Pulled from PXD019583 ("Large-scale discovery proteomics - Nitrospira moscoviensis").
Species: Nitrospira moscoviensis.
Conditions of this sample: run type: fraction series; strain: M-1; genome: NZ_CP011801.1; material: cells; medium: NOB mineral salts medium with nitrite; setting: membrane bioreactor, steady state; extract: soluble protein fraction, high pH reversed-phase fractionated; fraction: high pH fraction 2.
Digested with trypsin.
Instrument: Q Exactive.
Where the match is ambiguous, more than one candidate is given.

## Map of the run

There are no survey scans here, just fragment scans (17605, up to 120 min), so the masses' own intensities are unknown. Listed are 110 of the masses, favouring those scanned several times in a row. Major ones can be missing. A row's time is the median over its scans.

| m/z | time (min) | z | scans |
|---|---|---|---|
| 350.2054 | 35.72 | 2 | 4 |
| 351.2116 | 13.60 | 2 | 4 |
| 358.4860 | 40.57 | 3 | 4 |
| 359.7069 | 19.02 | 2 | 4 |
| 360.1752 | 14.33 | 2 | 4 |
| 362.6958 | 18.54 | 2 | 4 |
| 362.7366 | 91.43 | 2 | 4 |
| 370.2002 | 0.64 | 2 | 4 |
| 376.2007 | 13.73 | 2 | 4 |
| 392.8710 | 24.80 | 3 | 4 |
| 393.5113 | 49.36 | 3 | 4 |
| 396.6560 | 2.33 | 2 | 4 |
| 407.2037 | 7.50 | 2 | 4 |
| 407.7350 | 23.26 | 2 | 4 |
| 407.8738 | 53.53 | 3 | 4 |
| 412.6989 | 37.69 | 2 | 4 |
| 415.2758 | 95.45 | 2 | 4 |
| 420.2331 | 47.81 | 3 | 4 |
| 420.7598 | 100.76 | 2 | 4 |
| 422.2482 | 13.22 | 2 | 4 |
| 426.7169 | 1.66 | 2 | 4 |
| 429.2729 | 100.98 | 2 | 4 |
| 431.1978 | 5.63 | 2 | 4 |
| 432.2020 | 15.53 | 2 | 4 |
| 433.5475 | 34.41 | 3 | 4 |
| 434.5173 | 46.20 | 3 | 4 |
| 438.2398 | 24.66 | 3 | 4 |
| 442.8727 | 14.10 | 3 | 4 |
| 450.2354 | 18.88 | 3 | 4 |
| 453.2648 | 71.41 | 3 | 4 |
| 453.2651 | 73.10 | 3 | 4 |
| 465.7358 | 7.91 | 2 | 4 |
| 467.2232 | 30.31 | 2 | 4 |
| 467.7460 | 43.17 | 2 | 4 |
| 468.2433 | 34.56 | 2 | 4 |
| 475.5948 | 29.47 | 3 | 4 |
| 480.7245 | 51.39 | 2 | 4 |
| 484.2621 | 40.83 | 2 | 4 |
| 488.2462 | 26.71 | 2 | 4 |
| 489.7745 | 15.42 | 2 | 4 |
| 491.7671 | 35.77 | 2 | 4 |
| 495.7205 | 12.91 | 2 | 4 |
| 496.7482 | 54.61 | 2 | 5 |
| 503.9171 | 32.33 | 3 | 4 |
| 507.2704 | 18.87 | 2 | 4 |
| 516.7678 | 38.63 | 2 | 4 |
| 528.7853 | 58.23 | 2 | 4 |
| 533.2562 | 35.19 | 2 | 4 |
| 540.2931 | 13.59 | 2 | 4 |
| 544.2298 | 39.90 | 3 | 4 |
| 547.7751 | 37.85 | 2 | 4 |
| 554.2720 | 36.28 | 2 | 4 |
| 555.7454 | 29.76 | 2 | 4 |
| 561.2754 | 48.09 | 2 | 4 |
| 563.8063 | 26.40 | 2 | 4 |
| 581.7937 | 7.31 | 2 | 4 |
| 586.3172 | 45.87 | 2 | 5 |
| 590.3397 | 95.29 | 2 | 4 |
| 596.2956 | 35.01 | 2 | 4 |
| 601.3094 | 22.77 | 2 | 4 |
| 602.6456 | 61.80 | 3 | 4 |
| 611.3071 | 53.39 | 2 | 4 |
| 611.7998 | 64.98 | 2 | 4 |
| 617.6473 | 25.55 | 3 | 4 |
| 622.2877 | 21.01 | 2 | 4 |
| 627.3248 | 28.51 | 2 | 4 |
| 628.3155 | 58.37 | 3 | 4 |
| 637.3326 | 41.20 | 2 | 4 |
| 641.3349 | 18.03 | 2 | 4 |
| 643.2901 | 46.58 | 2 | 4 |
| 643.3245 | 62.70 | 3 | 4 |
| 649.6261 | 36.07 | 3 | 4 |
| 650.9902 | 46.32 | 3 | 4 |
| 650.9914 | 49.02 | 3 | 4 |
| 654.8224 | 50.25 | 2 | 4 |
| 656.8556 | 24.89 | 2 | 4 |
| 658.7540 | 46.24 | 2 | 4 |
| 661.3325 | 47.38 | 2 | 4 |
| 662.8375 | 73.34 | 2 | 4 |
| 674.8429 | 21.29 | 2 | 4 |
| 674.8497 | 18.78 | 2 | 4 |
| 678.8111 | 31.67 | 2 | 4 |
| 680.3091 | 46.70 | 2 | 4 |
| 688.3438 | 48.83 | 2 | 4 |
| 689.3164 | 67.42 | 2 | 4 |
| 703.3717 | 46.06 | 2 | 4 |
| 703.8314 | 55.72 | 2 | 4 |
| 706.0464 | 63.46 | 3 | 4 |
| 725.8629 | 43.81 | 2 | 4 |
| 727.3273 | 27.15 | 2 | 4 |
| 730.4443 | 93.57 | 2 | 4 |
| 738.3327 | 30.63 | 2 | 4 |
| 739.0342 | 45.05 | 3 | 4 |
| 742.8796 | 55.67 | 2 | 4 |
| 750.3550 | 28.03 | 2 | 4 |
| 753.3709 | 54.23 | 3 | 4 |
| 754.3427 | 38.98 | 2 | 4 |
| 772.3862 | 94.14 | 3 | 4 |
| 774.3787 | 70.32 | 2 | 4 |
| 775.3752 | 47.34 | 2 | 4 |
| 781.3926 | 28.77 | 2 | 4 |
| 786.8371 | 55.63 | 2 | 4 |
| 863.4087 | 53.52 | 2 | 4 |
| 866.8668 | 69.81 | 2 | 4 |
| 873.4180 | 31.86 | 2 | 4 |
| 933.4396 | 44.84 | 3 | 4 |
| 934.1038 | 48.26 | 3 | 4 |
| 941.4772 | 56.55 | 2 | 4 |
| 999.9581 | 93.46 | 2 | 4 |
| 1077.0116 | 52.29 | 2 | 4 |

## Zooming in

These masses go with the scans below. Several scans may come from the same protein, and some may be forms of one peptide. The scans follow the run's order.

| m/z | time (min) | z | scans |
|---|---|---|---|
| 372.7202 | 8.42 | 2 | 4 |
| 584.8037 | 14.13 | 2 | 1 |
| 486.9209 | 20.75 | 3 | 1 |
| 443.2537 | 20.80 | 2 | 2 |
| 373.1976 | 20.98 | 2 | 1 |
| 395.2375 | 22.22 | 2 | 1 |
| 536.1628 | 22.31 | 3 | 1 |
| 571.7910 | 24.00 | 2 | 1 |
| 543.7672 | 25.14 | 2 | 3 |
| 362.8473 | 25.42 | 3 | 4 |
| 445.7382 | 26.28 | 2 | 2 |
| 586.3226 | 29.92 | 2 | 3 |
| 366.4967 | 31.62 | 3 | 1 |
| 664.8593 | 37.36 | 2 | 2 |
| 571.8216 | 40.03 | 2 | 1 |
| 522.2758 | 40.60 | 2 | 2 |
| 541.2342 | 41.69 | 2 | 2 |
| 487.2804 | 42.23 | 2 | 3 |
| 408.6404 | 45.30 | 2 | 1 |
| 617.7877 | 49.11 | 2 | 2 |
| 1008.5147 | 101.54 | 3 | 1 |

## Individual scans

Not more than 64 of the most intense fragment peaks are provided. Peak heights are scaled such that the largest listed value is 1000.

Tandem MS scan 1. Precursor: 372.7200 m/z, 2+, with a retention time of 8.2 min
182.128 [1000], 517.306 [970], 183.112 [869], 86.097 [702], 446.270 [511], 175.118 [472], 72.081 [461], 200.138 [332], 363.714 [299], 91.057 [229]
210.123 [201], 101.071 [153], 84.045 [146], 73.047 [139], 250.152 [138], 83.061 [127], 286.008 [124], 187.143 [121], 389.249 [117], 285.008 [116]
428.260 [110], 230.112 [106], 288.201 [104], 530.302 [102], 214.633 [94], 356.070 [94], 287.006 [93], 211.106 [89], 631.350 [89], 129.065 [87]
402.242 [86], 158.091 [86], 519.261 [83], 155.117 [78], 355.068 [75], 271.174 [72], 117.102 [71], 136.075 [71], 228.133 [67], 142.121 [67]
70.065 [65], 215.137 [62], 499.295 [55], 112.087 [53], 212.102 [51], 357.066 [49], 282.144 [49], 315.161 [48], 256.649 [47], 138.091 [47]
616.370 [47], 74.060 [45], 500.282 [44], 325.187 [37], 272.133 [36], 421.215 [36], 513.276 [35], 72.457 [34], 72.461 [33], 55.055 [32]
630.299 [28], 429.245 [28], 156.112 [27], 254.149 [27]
Shortlist:
- QVAGTLR	99%
Ions assigned:
175.12,y1
288.20,y2
389.25,y3
446.27,y4
517.31,y5
616.37,y6
228.13,b2
158.09,y1-NH3
428.26,y4-H2O
429.25,y4-NH3
214.63,y4-H2O 2+
499.30,y5-H2O
500.28,y5-NH3
250.15,y5-H2O 2+
210.12,b2-H2O
211.11,b2-NH3
282.14,b3-NH3
101.07,a1
200.14,a2
271.17,a3
363.71,precursor-H2O 2+
129.07,internal AG
187.14,internal TL-CO
212.10,internal AGT-H2O
215.14,internal TL
230.11,internal AGT
72.08,V immonium
74.06,T immonium
84.05,Q-NH3 immonium
86.10,L/I immonium
112.09,R-NH3 immonium

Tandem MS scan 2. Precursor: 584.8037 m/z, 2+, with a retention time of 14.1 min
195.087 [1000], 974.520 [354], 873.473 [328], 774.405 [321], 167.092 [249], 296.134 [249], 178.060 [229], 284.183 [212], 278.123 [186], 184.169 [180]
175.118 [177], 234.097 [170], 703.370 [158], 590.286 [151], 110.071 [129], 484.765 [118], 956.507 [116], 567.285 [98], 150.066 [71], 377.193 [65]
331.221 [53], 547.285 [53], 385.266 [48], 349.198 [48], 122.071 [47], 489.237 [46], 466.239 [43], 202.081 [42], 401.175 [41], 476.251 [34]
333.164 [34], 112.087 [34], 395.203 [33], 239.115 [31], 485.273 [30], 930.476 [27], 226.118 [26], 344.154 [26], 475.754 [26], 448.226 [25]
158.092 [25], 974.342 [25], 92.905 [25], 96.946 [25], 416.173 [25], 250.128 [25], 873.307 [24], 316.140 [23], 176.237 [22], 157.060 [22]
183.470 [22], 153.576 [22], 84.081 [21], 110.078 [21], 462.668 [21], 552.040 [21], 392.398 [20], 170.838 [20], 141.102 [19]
Shortlist:
- GHTVAITAGGER	99%
Ions assigned:
175.12,y1
489.24,y5
590.29,y6
703.37,y7
774.41,y8
873.47,y9
974.52,y10
195.09,b2
296.13,b3
395.20,b4
466.24,b5
158.09,y1-NH3
344.15,y3-NH3
401.18,y4-NH3
956.51,y10-H2O
547.29,y11-H2O 2+
278.12,b3-H2O
377.19,b4-H2O
448.23,b5-H2O
167.09,a2
239.12,internal HT
110.07,H immonium
112.09,R-NH3 immonium

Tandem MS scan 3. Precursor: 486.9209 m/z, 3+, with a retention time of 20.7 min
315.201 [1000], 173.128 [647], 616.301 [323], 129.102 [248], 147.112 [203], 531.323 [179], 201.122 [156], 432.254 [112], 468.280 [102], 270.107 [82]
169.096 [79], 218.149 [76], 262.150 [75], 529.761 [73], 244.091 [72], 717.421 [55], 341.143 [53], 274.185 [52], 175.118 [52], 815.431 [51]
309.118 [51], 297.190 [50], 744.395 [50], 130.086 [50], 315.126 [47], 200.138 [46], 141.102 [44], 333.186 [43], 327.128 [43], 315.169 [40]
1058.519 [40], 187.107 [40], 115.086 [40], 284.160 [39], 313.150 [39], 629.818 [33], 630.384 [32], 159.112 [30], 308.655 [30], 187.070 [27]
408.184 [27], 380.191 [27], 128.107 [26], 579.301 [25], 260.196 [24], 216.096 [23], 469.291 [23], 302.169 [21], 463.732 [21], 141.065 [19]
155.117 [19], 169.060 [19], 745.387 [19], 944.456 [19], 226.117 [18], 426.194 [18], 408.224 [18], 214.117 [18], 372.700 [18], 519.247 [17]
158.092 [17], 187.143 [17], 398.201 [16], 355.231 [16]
Shortlist:
- SLTVNEAKPQESR	99%
Ions assigned:
175.12,y1
262.15,y2
519.25,y4
616.30,y5
308.66,y5 2+
744.40,y6
372.70,y6 2+
815.43,y7
408.22,y7 2+
1058.52,y9
529.76,y9 2+
579.30,y10 2+
629.82,y11 2+
201.12,b2
302.17,b3
158.09,y1-NH3
463.73,y8-H2O 2+
284.16,b3-H2O
173.13,a2
297.19,internal AKP
315.13,internal NEA
Further peaks fit a co-eluting peptide: EGASVVVTGR/2 at m/z 487.76, with b2 187.07, y3 333.19, y4 432.25, y5 531.32, y7 717.42

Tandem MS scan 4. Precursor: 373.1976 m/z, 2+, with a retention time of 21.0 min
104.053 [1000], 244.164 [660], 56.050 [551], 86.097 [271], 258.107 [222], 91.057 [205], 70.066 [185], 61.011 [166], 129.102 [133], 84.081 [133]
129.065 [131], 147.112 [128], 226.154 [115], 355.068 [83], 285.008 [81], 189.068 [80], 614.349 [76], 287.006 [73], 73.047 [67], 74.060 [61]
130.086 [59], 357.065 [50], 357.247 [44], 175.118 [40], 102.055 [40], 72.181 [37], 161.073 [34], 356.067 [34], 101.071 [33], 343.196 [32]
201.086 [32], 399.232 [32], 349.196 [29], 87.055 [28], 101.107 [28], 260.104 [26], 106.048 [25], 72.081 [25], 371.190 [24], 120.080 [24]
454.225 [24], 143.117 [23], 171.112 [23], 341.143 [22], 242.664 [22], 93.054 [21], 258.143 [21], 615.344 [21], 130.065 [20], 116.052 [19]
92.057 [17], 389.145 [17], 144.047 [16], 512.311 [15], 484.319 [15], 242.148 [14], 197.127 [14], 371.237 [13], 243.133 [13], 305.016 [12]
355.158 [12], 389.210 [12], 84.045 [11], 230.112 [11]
Shortlist:
- MGAEIPK	99%
Ions assigned:
147.11,y1
244.16,y2
357.25,y3
614.35,y6
189.07,b2
260.10,b3
389.15,b4
129.10,y1-H2O
130.09,y1-NH3
226.15,y2-H2O
161.07,a2
101.07,internal GA-CO
129.07,internal GA
201.09,internal AE
243.13,internal EI
258.11,internal GAE
371.19,internal GAEI
70.07,P immonium
84.05,E-H2O immonium
84.08,K-NH3 immonium
86.10,L/I immonium
101.11,K immonium
102.06,E immonium
104.05,M immonium

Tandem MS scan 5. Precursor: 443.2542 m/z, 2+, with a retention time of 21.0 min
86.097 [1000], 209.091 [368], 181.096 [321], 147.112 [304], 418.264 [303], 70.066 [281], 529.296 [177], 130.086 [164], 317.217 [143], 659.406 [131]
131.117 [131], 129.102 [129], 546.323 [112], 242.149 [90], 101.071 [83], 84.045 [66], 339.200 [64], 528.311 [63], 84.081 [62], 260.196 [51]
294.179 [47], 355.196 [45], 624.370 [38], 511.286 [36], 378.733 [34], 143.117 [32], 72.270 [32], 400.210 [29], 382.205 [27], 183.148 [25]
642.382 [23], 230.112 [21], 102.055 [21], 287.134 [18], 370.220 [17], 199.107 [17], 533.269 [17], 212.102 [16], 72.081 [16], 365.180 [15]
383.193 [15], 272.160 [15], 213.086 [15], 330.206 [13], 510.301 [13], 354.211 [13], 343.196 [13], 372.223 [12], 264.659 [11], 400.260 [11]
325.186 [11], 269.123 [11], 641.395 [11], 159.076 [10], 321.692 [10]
Shortlist:
- EPLQTGIK	99%
Ions assigned:
147.11,y1
260.20,y2
317.22,y3
418.26,y4
546.32,y5
659.41,y6
330.21,y6 2+
378.73,y7 2+
129.10,y1-H2O
130.09,y1-NH3
528.31,y5-H2O
529.30,y5-NH3
264.66,y5-H2O 2+
641.40,y6-H2O
642.38,y6-NH3
321.69,y6-NH3 2+
370.22,y7-NH3 2+
209.09,b2-H2O
102.06,a1
199.11,a2
159.08,internal TG
212.10,internal QT-H2O
230.11,internal QT
242.15,internal LQ
269.12,internal QTG-H2O
272.16,internal TGI
287.13,internal QTG
325.19,internal LQT-H2O
339.20,internal PLQ
343.20,internal LQT
70.07,P immonium
84.05,E-H2O immonium
84.08,K-NH3 immonium
86.10,L/I immonium
101.07,Q immonium

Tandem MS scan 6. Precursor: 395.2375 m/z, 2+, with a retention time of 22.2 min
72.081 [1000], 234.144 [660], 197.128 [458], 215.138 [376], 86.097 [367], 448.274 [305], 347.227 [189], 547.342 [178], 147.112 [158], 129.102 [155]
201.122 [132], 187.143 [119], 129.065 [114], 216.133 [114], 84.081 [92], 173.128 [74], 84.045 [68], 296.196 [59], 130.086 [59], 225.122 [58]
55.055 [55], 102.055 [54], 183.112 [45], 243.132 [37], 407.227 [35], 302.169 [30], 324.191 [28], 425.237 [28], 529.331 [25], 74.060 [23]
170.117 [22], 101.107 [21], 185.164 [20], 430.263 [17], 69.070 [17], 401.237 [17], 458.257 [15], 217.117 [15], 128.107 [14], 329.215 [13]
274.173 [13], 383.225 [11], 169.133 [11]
Shortlist:
- EIVTISK	99%
Ions assigned:
147.11,y1
234.14,y2
347.23,y3
448.27,y4
547.34,y5
274.17,y5 2+
243.13,b2
129.10,y1-H2O
130.09,y1-NH3
216.13,y2-H2O
217.12,y2-NH3
329.22,y3-H2O
430.26,y4-H2O
529.33,y5-H2O
225.12,b2-H2O
324.19,b3-H2O
425.24,b4-H2O
102.06,a1
215.14,a2
173.13,internal VT-CO
183.11,internal VT-H2O
201.12,internal VT
302.17,internal TIS
401.24,internal VTIS
72.08,V immonium
74.06,T immonium
84.05,E-H2O immonium
84.08,K-NH3 immonium
86.10,L/I immonium
101.11,K immonium

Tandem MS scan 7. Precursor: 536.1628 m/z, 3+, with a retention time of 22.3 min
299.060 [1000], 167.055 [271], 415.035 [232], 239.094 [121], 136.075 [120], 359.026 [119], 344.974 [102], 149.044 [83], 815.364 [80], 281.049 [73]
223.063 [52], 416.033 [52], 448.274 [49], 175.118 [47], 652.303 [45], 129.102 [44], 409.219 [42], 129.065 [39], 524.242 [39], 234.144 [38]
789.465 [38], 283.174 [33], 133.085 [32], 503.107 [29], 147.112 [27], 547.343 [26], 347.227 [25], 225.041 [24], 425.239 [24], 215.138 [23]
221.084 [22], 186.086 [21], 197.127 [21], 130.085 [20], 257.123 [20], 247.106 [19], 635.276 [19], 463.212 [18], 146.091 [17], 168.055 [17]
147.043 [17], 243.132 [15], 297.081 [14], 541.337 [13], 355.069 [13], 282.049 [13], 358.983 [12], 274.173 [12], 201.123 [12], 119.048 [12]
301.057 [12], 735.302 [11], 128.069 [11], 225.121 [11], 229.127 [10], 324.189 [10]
Shortlist: unidentified

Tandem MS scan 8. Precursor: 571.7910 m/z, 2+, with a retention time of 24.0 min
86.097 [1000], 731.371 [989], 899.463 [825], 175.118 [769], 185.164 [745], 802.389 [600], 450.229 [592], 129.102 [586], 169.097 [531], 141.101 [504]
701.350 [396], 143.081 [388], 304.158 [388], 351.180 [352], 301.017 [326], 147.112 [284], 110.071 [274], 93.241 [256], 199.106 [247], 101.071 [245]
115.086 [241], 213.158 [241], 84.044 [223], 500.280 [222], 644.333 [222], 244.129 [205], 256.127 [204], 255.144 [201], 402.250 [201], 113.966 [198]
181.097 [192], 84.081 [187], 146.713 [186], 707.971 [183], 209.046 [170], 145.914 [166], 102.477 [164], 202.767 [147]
Shortlist:
- AATPASGSPLDR	99%
Ions assigned:
175.12,y1
500.28,y4
644.33,y6
731.37,y7
899.46,y9
450.23,y9 2+
143.08,b2
244.13,b3
115.09,a2
256.13,internal PAS
86.10,L/I immonium

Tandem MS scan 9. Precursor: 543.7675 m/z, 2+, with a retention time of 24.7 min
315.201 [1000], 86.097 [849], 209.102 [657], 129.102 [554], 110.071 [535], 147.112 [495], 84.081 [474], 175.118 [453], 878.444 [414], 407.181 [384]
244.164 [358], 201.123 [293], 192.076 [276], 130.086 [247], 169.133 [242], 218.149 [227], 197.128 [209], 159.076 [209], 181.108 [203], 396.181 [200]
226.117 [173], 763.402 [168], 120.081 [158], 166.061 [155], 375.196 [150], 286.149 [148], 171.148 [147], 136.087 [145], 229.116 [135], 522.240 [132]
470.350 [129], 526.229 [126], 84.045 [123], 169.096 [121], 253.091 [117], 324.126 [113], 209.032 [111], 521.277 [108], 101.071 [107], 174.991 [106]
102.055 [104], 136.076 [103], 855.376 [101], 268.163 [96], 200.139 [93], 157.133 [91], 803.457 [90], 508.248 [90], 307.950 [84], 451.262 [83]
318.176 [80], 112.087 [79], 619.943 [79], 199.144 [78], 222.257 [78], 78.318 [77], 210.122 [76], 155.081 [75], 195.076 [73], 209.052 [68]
Shortlist:
- AHDIEQFAR	98%
Ions assigned:
175.12,y1
521.28,y4
763.40,y6
878.44,y7
508.25,y8 2+
209.10,b2
324.13,b3
181.11,a2
84.05,E-H2O immonium
86.10,L/I immonium
101.07,Q immonium
102.06,E immonium
110.07,H immonium
112.09,R-NH3 immonium
120.08,F immonium

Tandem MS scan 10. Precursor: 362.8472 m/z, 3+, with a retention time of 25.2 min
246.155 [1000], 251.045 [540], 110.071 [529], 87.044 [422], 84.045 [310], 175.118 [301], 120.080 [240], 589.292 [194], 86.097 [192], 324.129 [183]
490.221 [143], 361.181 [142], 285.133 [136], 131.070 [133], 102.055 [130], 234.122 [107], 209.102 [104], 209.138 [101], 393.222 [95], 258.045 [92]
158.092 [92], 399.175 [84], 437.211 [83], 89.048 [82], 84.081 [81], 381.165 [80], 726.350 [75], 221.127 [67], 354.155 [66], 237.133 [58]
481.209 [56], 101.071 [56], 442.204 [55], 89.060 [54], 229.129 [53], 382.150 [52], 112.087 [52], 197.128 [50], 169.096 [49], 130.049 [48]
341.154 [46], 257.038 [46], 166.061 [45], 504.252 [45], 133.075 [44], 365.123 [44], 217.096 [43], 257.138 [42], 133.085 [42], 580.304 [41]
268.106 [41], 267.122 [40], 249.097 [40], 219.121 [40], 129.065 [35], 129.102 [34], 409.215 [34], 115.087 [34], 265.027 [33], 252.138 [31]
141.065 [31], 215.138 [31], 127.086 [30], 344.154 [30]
Same neutral mass as scan 9, at another charge and at about the same time. Shared peaks include that scan's b2, b3 and y1.
Shortlist:
- AHDIEQFAR	99%
Ions assigned:
175.12,y1
246.16,y2
393.22,y3
209.10,b2
324.13,b3
437.21,b4
158.09,y1-NH3
229.13,y2-NH3
504.25,y4-NH3
409.22,a4
84.05,E-H2O immonium
86.10,L/I immonium
101.07,Q immonium
102.06,E immonium
110.07,H immonium
112.09,R-NH3 immonium
120.08,F immonium

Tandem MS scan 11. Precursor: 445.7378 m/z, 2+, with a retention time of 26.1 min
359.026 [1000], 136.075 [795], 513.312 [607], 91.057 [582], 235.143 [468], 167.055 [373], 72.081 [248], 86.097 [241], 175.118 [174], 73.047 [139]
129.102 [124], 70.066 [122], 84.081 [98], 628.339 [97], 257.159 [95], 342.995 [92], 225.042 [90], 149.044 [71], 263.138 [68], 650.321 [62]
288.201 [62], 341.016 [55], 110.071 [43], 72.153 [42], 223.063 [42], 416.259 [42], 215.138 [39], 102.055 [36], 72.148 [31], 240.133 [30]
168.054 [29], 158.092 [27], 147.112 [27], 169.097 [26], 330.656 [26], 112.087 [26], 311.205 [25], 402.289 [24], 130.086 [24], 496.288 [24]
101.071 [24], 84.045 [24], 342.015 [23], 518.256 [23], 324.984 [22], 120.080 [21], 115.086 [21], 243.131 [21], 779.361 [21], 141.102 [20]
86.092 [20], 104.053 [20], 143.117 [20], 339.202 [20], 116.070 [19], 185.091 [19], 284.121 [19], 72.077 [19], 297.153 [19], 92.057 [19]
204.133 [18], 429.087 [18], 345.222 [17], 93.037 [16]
Shortlist:
- YVDPAAVR	99%
Ions assigned:
175.12,y1
345.22,y3
416.26,y4
513.31,y5
257.16,y5 2+
628.34,y6
263.14,b2
158.09,y1-NH3
496.29,y5-NH3
235.14,a2
141.10,internal PA-CO
169.10,internal PA
240.13,internal PAA
284.12,internal DPA
339.20,internal PAAV
70.07,P immonium
72.08,V immonium
112.09,R-NH3 immonium
136.08,Y immonium

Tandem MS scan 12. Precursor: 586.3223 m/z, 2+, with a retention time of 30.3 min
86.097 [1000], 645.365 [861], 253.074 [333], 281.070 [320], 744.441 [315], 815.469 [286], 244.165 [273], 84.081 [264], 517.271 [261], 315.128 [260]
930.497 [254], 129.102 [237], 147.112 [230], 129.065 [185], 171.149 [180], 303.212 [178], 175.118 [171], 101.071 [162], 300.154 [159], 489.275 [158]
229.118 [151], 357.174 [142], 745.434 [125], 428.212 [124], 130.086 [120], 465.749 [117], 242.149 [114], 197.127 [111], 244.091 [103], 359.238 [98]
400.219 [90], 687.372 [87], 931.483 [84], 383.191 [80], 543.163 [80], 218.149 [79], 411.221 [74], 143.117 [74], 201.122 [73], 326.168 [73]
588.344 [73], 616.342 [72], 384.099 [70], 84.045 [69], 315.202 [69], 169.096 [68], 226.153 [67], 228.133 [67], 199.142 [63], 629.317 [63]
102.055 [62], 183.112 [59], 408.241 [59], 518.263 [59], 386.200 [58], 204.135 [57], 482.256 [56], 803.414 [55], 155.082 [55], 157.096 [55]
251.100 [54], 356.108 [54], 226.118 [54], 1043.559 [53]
Shortlist:
- GALDAVGVADRK	99%
Ions assigned:
147.11,y1
303.21,y2
489.28,y4
588.34,y5
645.37,y6
815.47,y8
408.24,y8 2+
930.50,y9
465.75,y9 2+
129.07,b2
242.15,b3
357.17,b4
428.21,b5
129.10,y1-H2O
130.09,y1-NH3
101.07,a2
400.22,a5
157.10,internal VG
201.12,internal LD-CO
228.13,internal AVG
229.12,internal LD
300.15,internal ALD
84.08,K-NH3 immonium
86.10,L/I immonium

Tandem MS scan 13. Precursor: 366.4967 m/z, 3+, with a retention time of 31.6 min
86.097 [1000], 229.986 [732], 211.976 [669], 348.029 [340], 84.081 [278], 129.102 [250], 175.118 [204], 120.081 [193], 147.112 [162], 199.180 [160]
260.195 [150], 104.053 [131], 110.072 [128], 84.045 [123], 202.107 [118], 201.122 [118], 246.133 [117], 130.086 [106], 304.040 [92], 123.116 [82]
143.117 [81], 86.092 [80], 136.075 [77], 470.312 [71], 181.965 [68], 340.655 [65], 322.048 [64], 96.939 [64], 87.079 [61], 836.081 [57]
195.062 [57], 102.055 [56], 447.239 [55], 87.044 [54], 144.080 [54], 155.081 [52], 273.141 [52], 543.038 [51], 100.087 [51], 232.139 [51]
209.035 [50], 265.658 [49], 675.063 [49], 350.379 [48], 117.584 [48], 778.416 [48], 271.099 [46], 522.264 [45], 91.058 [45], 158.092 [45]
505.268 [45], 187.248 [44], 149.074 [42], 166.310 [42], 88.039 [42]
Shortlist: no confident match

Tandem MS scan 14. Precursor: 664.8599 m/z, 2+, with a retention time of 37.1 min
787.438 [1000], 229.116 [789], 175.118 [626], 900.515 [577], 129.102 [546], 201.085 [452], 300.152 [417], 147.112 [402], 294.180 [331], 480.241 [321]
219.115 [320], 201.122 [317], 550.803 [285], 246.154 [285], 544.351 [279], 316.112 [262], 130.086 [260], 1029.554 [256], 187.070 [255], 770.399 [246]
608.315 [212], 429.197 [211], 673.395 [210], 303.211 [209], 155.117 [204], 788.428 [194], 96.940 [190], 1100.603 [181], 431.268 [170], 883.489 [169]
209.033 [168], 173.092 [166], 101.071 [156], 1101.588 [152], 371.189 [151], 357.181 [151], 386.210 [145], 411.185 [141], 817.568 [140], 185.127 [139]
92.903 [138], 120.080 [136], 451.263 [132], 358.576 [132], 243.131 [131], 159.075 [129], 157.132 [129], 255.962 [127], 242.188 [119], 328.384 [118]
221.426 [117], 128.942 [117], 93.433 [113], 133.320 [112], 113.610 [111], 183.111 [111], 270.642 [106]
Shortlist:
- LDAELNELQKR	99%
Ions assigned:
175.12,y1
303.21,y2
431.27,y3
544.35,y4
673.40,y5
787.44,y6
900.52,y7
1029.55,y8
1100.60,y9
550.80,y9 2+
608.32,y10 2+
229.12,b2
300.15,b3
429.20,b4
770.40,y6-NH3
883.49,y7-NH3
411.19,b4-H2O
201.12,a2
159.08,internal DA-CO
173.09,internal AE-CO
187.07,internal DA
201.09,internal AE
243.13,internal EL
316.11,internal DAE
371.19,internal ELQ
101.07,Q immonium

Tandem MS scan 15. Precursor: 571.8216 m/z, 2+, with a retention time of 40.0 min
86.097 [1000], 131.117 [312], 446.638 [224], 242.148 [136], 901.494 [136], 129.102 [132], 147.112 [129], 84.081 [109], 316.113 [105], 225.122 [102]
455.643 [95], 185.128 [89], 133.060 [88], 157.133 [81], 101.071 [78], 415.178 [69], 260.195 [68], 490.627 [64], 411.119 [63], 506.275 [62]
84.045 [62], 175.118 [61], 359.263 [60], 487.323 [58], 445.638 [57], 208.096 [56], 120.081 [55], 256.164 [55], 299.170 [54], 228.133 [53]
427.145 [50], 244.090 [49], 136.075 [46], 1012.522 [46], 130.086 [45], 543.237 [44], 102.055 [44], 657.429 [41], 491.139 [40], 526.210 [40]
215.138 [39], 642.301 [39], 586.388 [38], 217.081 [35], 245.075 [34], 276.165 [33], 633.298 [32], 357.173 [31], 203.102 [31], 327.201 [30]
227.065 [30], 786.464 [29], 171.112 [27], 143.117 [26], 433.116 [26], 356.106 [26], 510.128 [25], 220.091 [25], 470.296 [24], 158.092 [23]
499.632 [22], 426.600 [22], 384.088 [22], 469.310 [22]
Shortlist:
- LQDEAVQVLK	99%
Ions assigned:
147.11,y1
260.20,y2
359.26,y3
487.32,y4
586.39,y5
657.43,y6
786.46,y7
901.49,y8
242.15,b2
357.17,b3
129.10,y1-H2O
130.09,y1-NH3
469.31,y4-H2O
470.30,y4-NH3
1012.52,y9-NH3
506.28,y9-H2O 2+
225.12,b2-NH3
143.12,internal AV-CO
171.11,internal AV
217.08,internal DE-CO
227.07,internal DE-H2O
228.13,internal VQ
244.09,internal QD
245.08,internal DE
299.17,internal AVQ
316.11,internal DEA
327.20,internal VQV
415.18,internal DEAV
84.05,E-H2O immonium
84.08,K-NH3 immonium
86.10,L/I immonium
101.07,Q immonium
102.06,E immonium

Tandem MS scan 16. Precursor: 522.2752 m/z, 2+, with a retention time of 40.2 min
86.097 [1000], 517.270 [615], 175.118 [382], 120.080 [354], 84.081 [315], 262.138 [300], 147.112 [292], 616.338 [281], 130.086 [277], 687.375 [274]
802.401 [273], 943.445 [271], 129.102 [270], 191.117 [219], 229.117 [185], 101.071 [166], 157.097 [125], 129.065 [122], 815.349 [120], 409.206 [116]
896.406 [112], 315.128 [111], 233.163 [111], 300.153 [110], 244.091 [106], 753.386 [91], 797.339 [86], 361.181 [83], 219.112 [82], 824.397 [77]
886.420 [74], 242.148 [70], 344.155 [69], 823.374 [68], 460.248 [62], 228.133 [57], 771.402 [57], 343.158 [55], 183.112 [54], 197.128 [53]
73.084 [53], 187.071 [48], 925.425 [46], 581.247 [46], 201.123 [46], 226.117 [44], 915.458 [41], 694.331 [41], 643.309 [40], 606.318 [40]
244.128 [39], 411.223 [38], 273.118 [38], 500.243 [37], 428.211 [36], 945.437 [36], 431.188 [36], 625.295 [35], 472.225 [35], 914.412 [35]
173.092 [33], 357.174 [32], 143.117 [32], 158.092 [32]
Against scan 12, this peptide measures about 128.09 Da lighter. The peaks in common include that scan's b2, b3, b4 and b5. Shifted by that mass: that scan's y2 to 175.12 (y1 here), y4 to 361.18 (y3 here), y5 to 460.25 (y4 here), y6 to 517.27 (y5 here), y8 to 687.38 (y7 here).
Shortlist:
- GALDAVGVADR	99%
Ions assigned:
175.12,y1
361.18,y3
460.25,y4
517.27,y5
616.34,y6
687.38,y7
802.40,y8
129.07,b2
242.15,b3
357.17,b4
428.21,b5
158.09,y1-NH3
273.12,y2-NH3
344.16,y3-NH3
500.24,y5-NH3
101.07,a2
129.10,internal VG-CO
157.10,internal VG
187.07,internal DA
201.12,internal LD-CO
228.13,internal AVG
229.12,internal LD
300.15,internal ALD
343.16,internal DAVG
86.10,L/I immonium

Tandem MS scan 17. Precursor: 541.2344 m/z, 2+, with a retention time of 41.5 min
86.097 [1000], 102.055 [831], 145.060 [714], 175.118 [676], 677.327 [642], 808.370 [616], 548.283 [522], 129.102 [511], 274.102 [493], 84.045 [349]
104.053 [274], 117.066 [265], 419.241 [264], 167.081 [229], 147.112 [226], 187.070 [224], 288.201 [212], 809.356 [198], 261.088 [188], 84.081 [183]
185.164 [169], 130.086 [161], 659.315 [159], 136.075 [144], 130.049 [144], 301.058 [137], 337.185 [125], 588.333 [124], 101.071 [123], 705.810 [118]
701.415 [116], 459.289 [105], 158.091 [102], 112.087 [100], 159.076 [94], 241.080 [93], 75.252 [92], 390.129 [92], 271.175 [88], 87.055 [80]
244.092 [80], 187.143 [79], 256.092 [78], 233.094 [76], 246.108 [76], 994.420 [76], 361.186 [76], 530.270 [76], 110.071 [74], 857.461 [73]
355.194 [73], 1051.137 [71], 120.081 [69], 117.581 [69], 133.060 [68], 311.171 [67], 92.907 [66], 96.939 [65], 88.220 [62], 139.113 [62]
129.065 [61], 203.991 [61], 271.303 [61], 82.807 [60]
Shortlist:
- SGEMEEMLR	99%
Ions assigned:
175.12,y1
288.20,y2
419.24,y3
548.28,y4
677.33,y5
808.37,y6
994.42,y8
145.06,b2
274.10,b3
158.09,y1-NH3
271.18,y2-NH3
530.27,y4-H2O
659.32,y5-H2O
256.09,b3-H2O
117.07,a2
246.11,a3
159.08,internal GE-CO
187.07,internal GE
233.09,internal EM-CO
261.09,internal EM
390.13,internal EME
84.05,E-H2O immonium
86.10,L/I immonium
102.06,E immonium
104.05,M immonium
112.09,R-NH3 immonium

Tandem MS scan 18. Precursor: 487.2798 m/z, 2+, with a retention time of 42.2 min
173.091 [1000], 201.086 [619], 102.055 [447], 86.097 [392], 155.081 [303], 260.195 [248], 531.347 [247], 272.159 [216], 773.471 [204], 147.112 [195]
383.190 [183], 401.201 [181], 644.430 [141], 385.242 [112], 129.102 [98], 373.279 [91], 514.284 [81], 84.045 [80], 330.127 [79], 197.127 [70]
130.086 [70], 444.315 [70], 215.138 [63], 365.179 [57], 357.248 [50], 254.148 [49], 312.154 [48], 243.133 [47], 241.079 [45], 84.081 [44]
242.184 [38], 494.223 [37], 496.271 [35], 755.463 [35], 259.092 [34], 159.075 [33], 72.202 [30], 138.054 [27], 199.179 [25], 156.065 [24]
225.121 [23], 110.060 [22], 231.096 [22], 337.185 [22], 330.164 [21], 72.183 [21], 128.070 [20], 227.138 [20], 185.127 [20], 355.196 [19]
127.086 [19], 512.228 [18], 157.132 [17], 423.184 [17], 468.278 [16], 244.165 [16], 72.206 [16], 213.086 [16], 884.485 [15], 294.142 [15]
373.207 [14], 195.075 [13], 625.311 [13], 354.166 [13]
Shortlist:
- AEEISAIIK	99%
Ions assigned:
147.11,y1
260.20,y2
373.28,y3
444.32,y4
531.35,y5
644.43,y6
773.47,y7
201.09,b2
330.13,b3
129.10,y1-H2O
130.09,y1-NH3
242.18,y2-H2O
755.46,y7-H2O
512.23,b5-H2O
173.09,a2
157.13,internal AI-CO
159.08,internal SA
185.13,internal AI
215.14,internal EI-CO
225.12,internal EI-H2O
231.10,internal EE-CO
241.08,internal EE-H2O
243.13,internal EI
254.15,internal ISA-H2O
259.09,internal EE
272.16,internal ISA
312.15,internal EIS-H2O
330.16,internal EIS
385.24,internal ISAI
401.20,internal EISA
84.05,E-H2O immonium
84.08,K-NH3 immonium
86.10,L/I immonium
102.06,E immonium

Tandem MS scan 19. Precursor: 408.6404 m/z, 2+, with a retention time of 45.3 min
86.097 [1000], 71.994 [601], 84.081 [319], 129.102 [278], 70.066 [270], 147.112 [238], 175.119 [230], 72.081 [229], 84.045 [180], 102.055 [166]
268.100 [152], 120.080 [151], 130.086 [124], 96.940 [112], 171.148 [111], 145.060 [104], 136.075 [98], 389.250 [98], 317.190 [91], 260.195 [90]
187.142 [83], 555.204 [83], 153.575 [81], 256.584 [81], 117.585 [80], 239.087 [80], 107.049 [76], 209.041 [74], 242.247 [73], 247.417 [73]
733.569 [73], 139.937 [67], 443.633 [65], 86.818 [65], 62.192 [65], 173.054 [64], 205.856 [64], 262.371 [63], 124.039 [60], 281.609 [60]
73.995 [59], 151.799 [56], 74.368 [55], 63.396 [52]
Shortlist: no confident match

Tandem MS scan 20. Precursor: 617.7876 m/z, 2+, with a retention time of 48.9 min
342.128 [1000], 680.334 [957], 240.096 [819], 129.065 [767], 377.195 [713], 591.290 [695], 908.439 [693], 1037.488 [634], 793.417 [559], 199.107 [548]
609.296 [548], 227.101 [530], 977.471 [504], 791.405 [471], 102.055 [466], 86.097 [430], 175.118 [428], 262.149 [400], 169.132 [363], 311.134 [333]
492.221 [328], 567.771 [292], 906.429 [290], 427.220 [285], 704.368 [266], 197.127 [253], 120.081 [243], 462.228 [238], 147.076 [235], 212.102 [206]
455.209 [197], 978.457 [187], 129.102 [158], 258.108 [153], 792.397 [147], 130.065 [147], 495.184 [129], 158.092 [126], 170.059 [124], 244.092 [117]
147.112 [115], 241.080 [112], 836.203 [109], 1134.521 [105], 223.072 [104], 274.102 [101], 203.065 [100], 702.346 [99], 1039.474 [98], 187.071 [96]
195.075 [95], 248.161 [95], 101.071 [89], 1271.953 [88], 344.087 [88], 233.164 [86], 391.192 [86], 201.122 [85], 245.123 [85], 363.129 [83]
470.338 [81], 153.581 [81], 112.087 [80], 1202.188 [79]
Shortlist:
- EQADSIVDAMR	99%
Ions assigned:
175.12,y1
377.20,y3
492.22,y4
591.29,y5
704.37,y6
791.41,y7
906.43,y8
977.47,y9
258.11,b2
158.09,y1-NH3
240.10,b2-H2O
241.08,b2-NH3
311.13,b3-H2O
102.06,a1
274.10,internal ADS
86.10,L/I immonium
101.07,Q immonium
112.09,R-NH3 immonium
Further peaks fit a co-eluting peptide: VPEDIAFAESR/2 at m/z 617.31, with b2 197.13, y2 262.15, y3 391.19, y4 462.23, y5 609.30, y6 680.33, y7 793.42, y8 908.44, y9 1037.49

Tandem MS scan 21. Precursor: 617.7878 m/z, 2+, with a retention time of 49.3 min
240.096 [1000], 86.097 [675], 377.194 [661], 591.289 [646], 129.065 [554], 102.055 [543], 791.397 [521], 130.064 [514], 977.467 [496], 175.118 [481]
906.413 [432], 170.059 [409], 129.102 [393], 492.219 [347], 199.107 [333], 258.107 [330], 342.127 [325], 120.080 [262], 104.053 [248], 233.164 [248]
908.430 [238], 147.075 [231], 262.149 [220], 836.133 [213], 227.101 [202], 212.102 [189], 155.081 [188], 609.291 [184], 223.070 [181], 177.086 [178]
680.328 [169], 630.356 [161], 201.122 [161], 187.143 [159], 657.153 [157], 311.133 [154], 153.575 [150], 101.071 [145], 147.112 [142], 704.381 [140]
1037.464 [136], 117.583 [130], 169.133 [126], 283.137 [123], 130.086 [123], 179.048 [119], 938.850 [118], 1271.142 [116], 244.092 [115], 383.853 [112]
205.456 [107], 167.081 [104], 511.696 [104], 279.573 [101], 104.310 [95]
Same precursor as scan 20 and at about the same time. The peaks in common include that scan's b2, y1, y3, y4, y5, y7 and y9.
Shortlist:
- EQADSIVDAMR	99%
Ions assigned:
175.12,y1
377.19,y3
492.22,y4
591.29,y5
791.40,y7
977.47,y9
258.11,b2
240.10,b2-H2O
311.13,b3-H2O
102.06,a1
201.12,internal SI
86.10,L/I immonium
101.07,Q immonium
104.05,M immonium

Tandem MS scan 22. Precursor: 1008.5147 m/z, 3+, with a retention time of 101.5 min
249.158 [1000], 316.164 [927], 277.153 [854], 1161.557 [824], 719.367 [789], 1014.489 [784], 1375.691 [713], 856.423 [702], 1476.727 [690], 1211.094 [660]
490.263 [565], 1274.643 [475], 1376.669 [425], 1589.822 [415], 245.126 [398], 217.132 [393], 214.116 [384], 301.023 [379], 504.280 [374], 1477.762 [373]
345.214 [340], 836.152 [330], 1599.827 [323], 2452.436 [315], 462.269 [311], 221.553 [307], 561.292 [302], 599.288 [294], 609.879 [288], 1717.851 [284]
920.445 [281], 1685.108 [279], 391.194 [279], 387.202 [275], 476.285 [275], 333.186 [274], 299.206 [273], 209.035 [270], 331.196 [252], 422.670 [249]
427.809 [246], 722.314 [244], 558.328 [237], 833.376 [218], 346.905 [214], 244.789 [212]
Shortlist:
- LYVGGLPFAATESQLTTLFSAHGTVESAR	90%
Ions assigned:
333.19,y3
561.29,y5
719.37,y7
856.42,y8
1014.49,y10
1161.56,y11
1274.64,y12
1375.69,y13
1476.73,y14
1589.82,y15
1211.09,y23 2+
277.15,b2
490.26,b5
249.16,a2
462.27,a5
214.12,internal VGG
217.13,internal PF-CO
245.13,internal PF
316.16,internal PFA
387.20,internal PFAA
391.19,internal FAAT

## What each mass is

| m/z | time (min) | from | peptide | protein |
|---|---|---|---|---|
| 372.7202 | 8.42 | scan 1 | QVAGTLR | atpA |
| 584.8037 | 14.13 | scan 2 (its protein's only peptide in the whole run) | GHTVAITAGGER | DUF3501 domain-containing protein (A0A0K2GIE2) (rests on one peptide) |
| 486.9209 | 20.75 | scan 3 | SLTVNEAKPQESR | rbpA |
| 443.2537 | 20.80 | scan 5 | EPLQTGIK | atpA |
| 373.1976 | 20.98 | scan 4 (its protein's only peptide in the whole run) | MGAEIPK | cobI (rests on one peptide) |
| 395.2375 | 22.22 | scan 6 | EIVTISK | atpA |
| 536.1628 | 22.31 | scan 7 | unknown | - |
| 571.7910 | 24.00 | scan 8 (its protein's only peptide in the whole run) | AATPASGSPLDR | Putative Crossover junction endodeoxyribonuclease RusA (Modular protein) (A0A0K2G9X4) (rests on one peptide) |
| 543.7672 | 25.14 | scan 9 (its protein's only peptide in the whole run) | AHDIEQFAR | DUF5615 domain-containing protein (A0A0K2GGA5) (rests on one peptide) |
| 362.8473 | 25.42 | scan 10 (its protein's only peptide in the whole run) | AHDIEQFAR | DUF5615 domain-containing protein (A0A0K2GGA5) (rests on one peptide) |
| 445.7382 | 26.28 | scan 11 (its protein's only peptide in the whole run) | YVDPAAVR | trpF (rests on one peptide) |
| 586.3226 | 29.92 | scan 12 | GALDAVGVADRK | rpsL |
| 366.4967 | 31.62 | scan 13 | unknown | - |
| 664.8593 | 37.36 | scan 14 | LDAELNELQKR | DUF465 domain-containing protein (A0A0K2GBD3) |
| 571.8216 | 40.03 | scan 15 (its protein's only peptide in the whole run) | LQDEAVQVLK | holA (rests on one peptide) |
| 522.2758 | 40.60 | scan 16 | GALDAVGVADR | rpsL |
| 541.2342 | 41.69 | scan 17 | SGEMEEMLR | gspF |
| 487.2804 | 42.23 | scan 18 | AEEISAIIK | atpA |
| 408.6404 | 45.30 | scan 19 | unknown | - |
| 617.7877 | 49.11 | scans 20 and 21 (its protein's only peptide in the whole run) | EQADSIVDAMR | hypE (rests on one peptide) |
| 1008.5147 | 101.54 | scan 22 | LYVGGLPFAATESQLTTLFSAHGTVESAR | rbpA |

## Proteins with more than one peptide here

- Scans 1, 5, 6 and 18: 4 peptides of ATP synthase subunit alpha (atpA, A0A0K2G725). These scans cover residues 5-13, 144-151, 377-383 and 474-480 of its 505 residues.
- Scans 3 and 22: 2 peptides of Putative RNA-binding protein RbpA (rbpA, A0A0K2G8D2). These scans cover residues 5-33 and 73-85 of its 100 residues.
- Scans 12 and 16: 2 peptides of Small ribosomal subunit protein uS12 (rpsL, A0A0K2G9T8). These scans cover residues 100-111 of its 123 residues.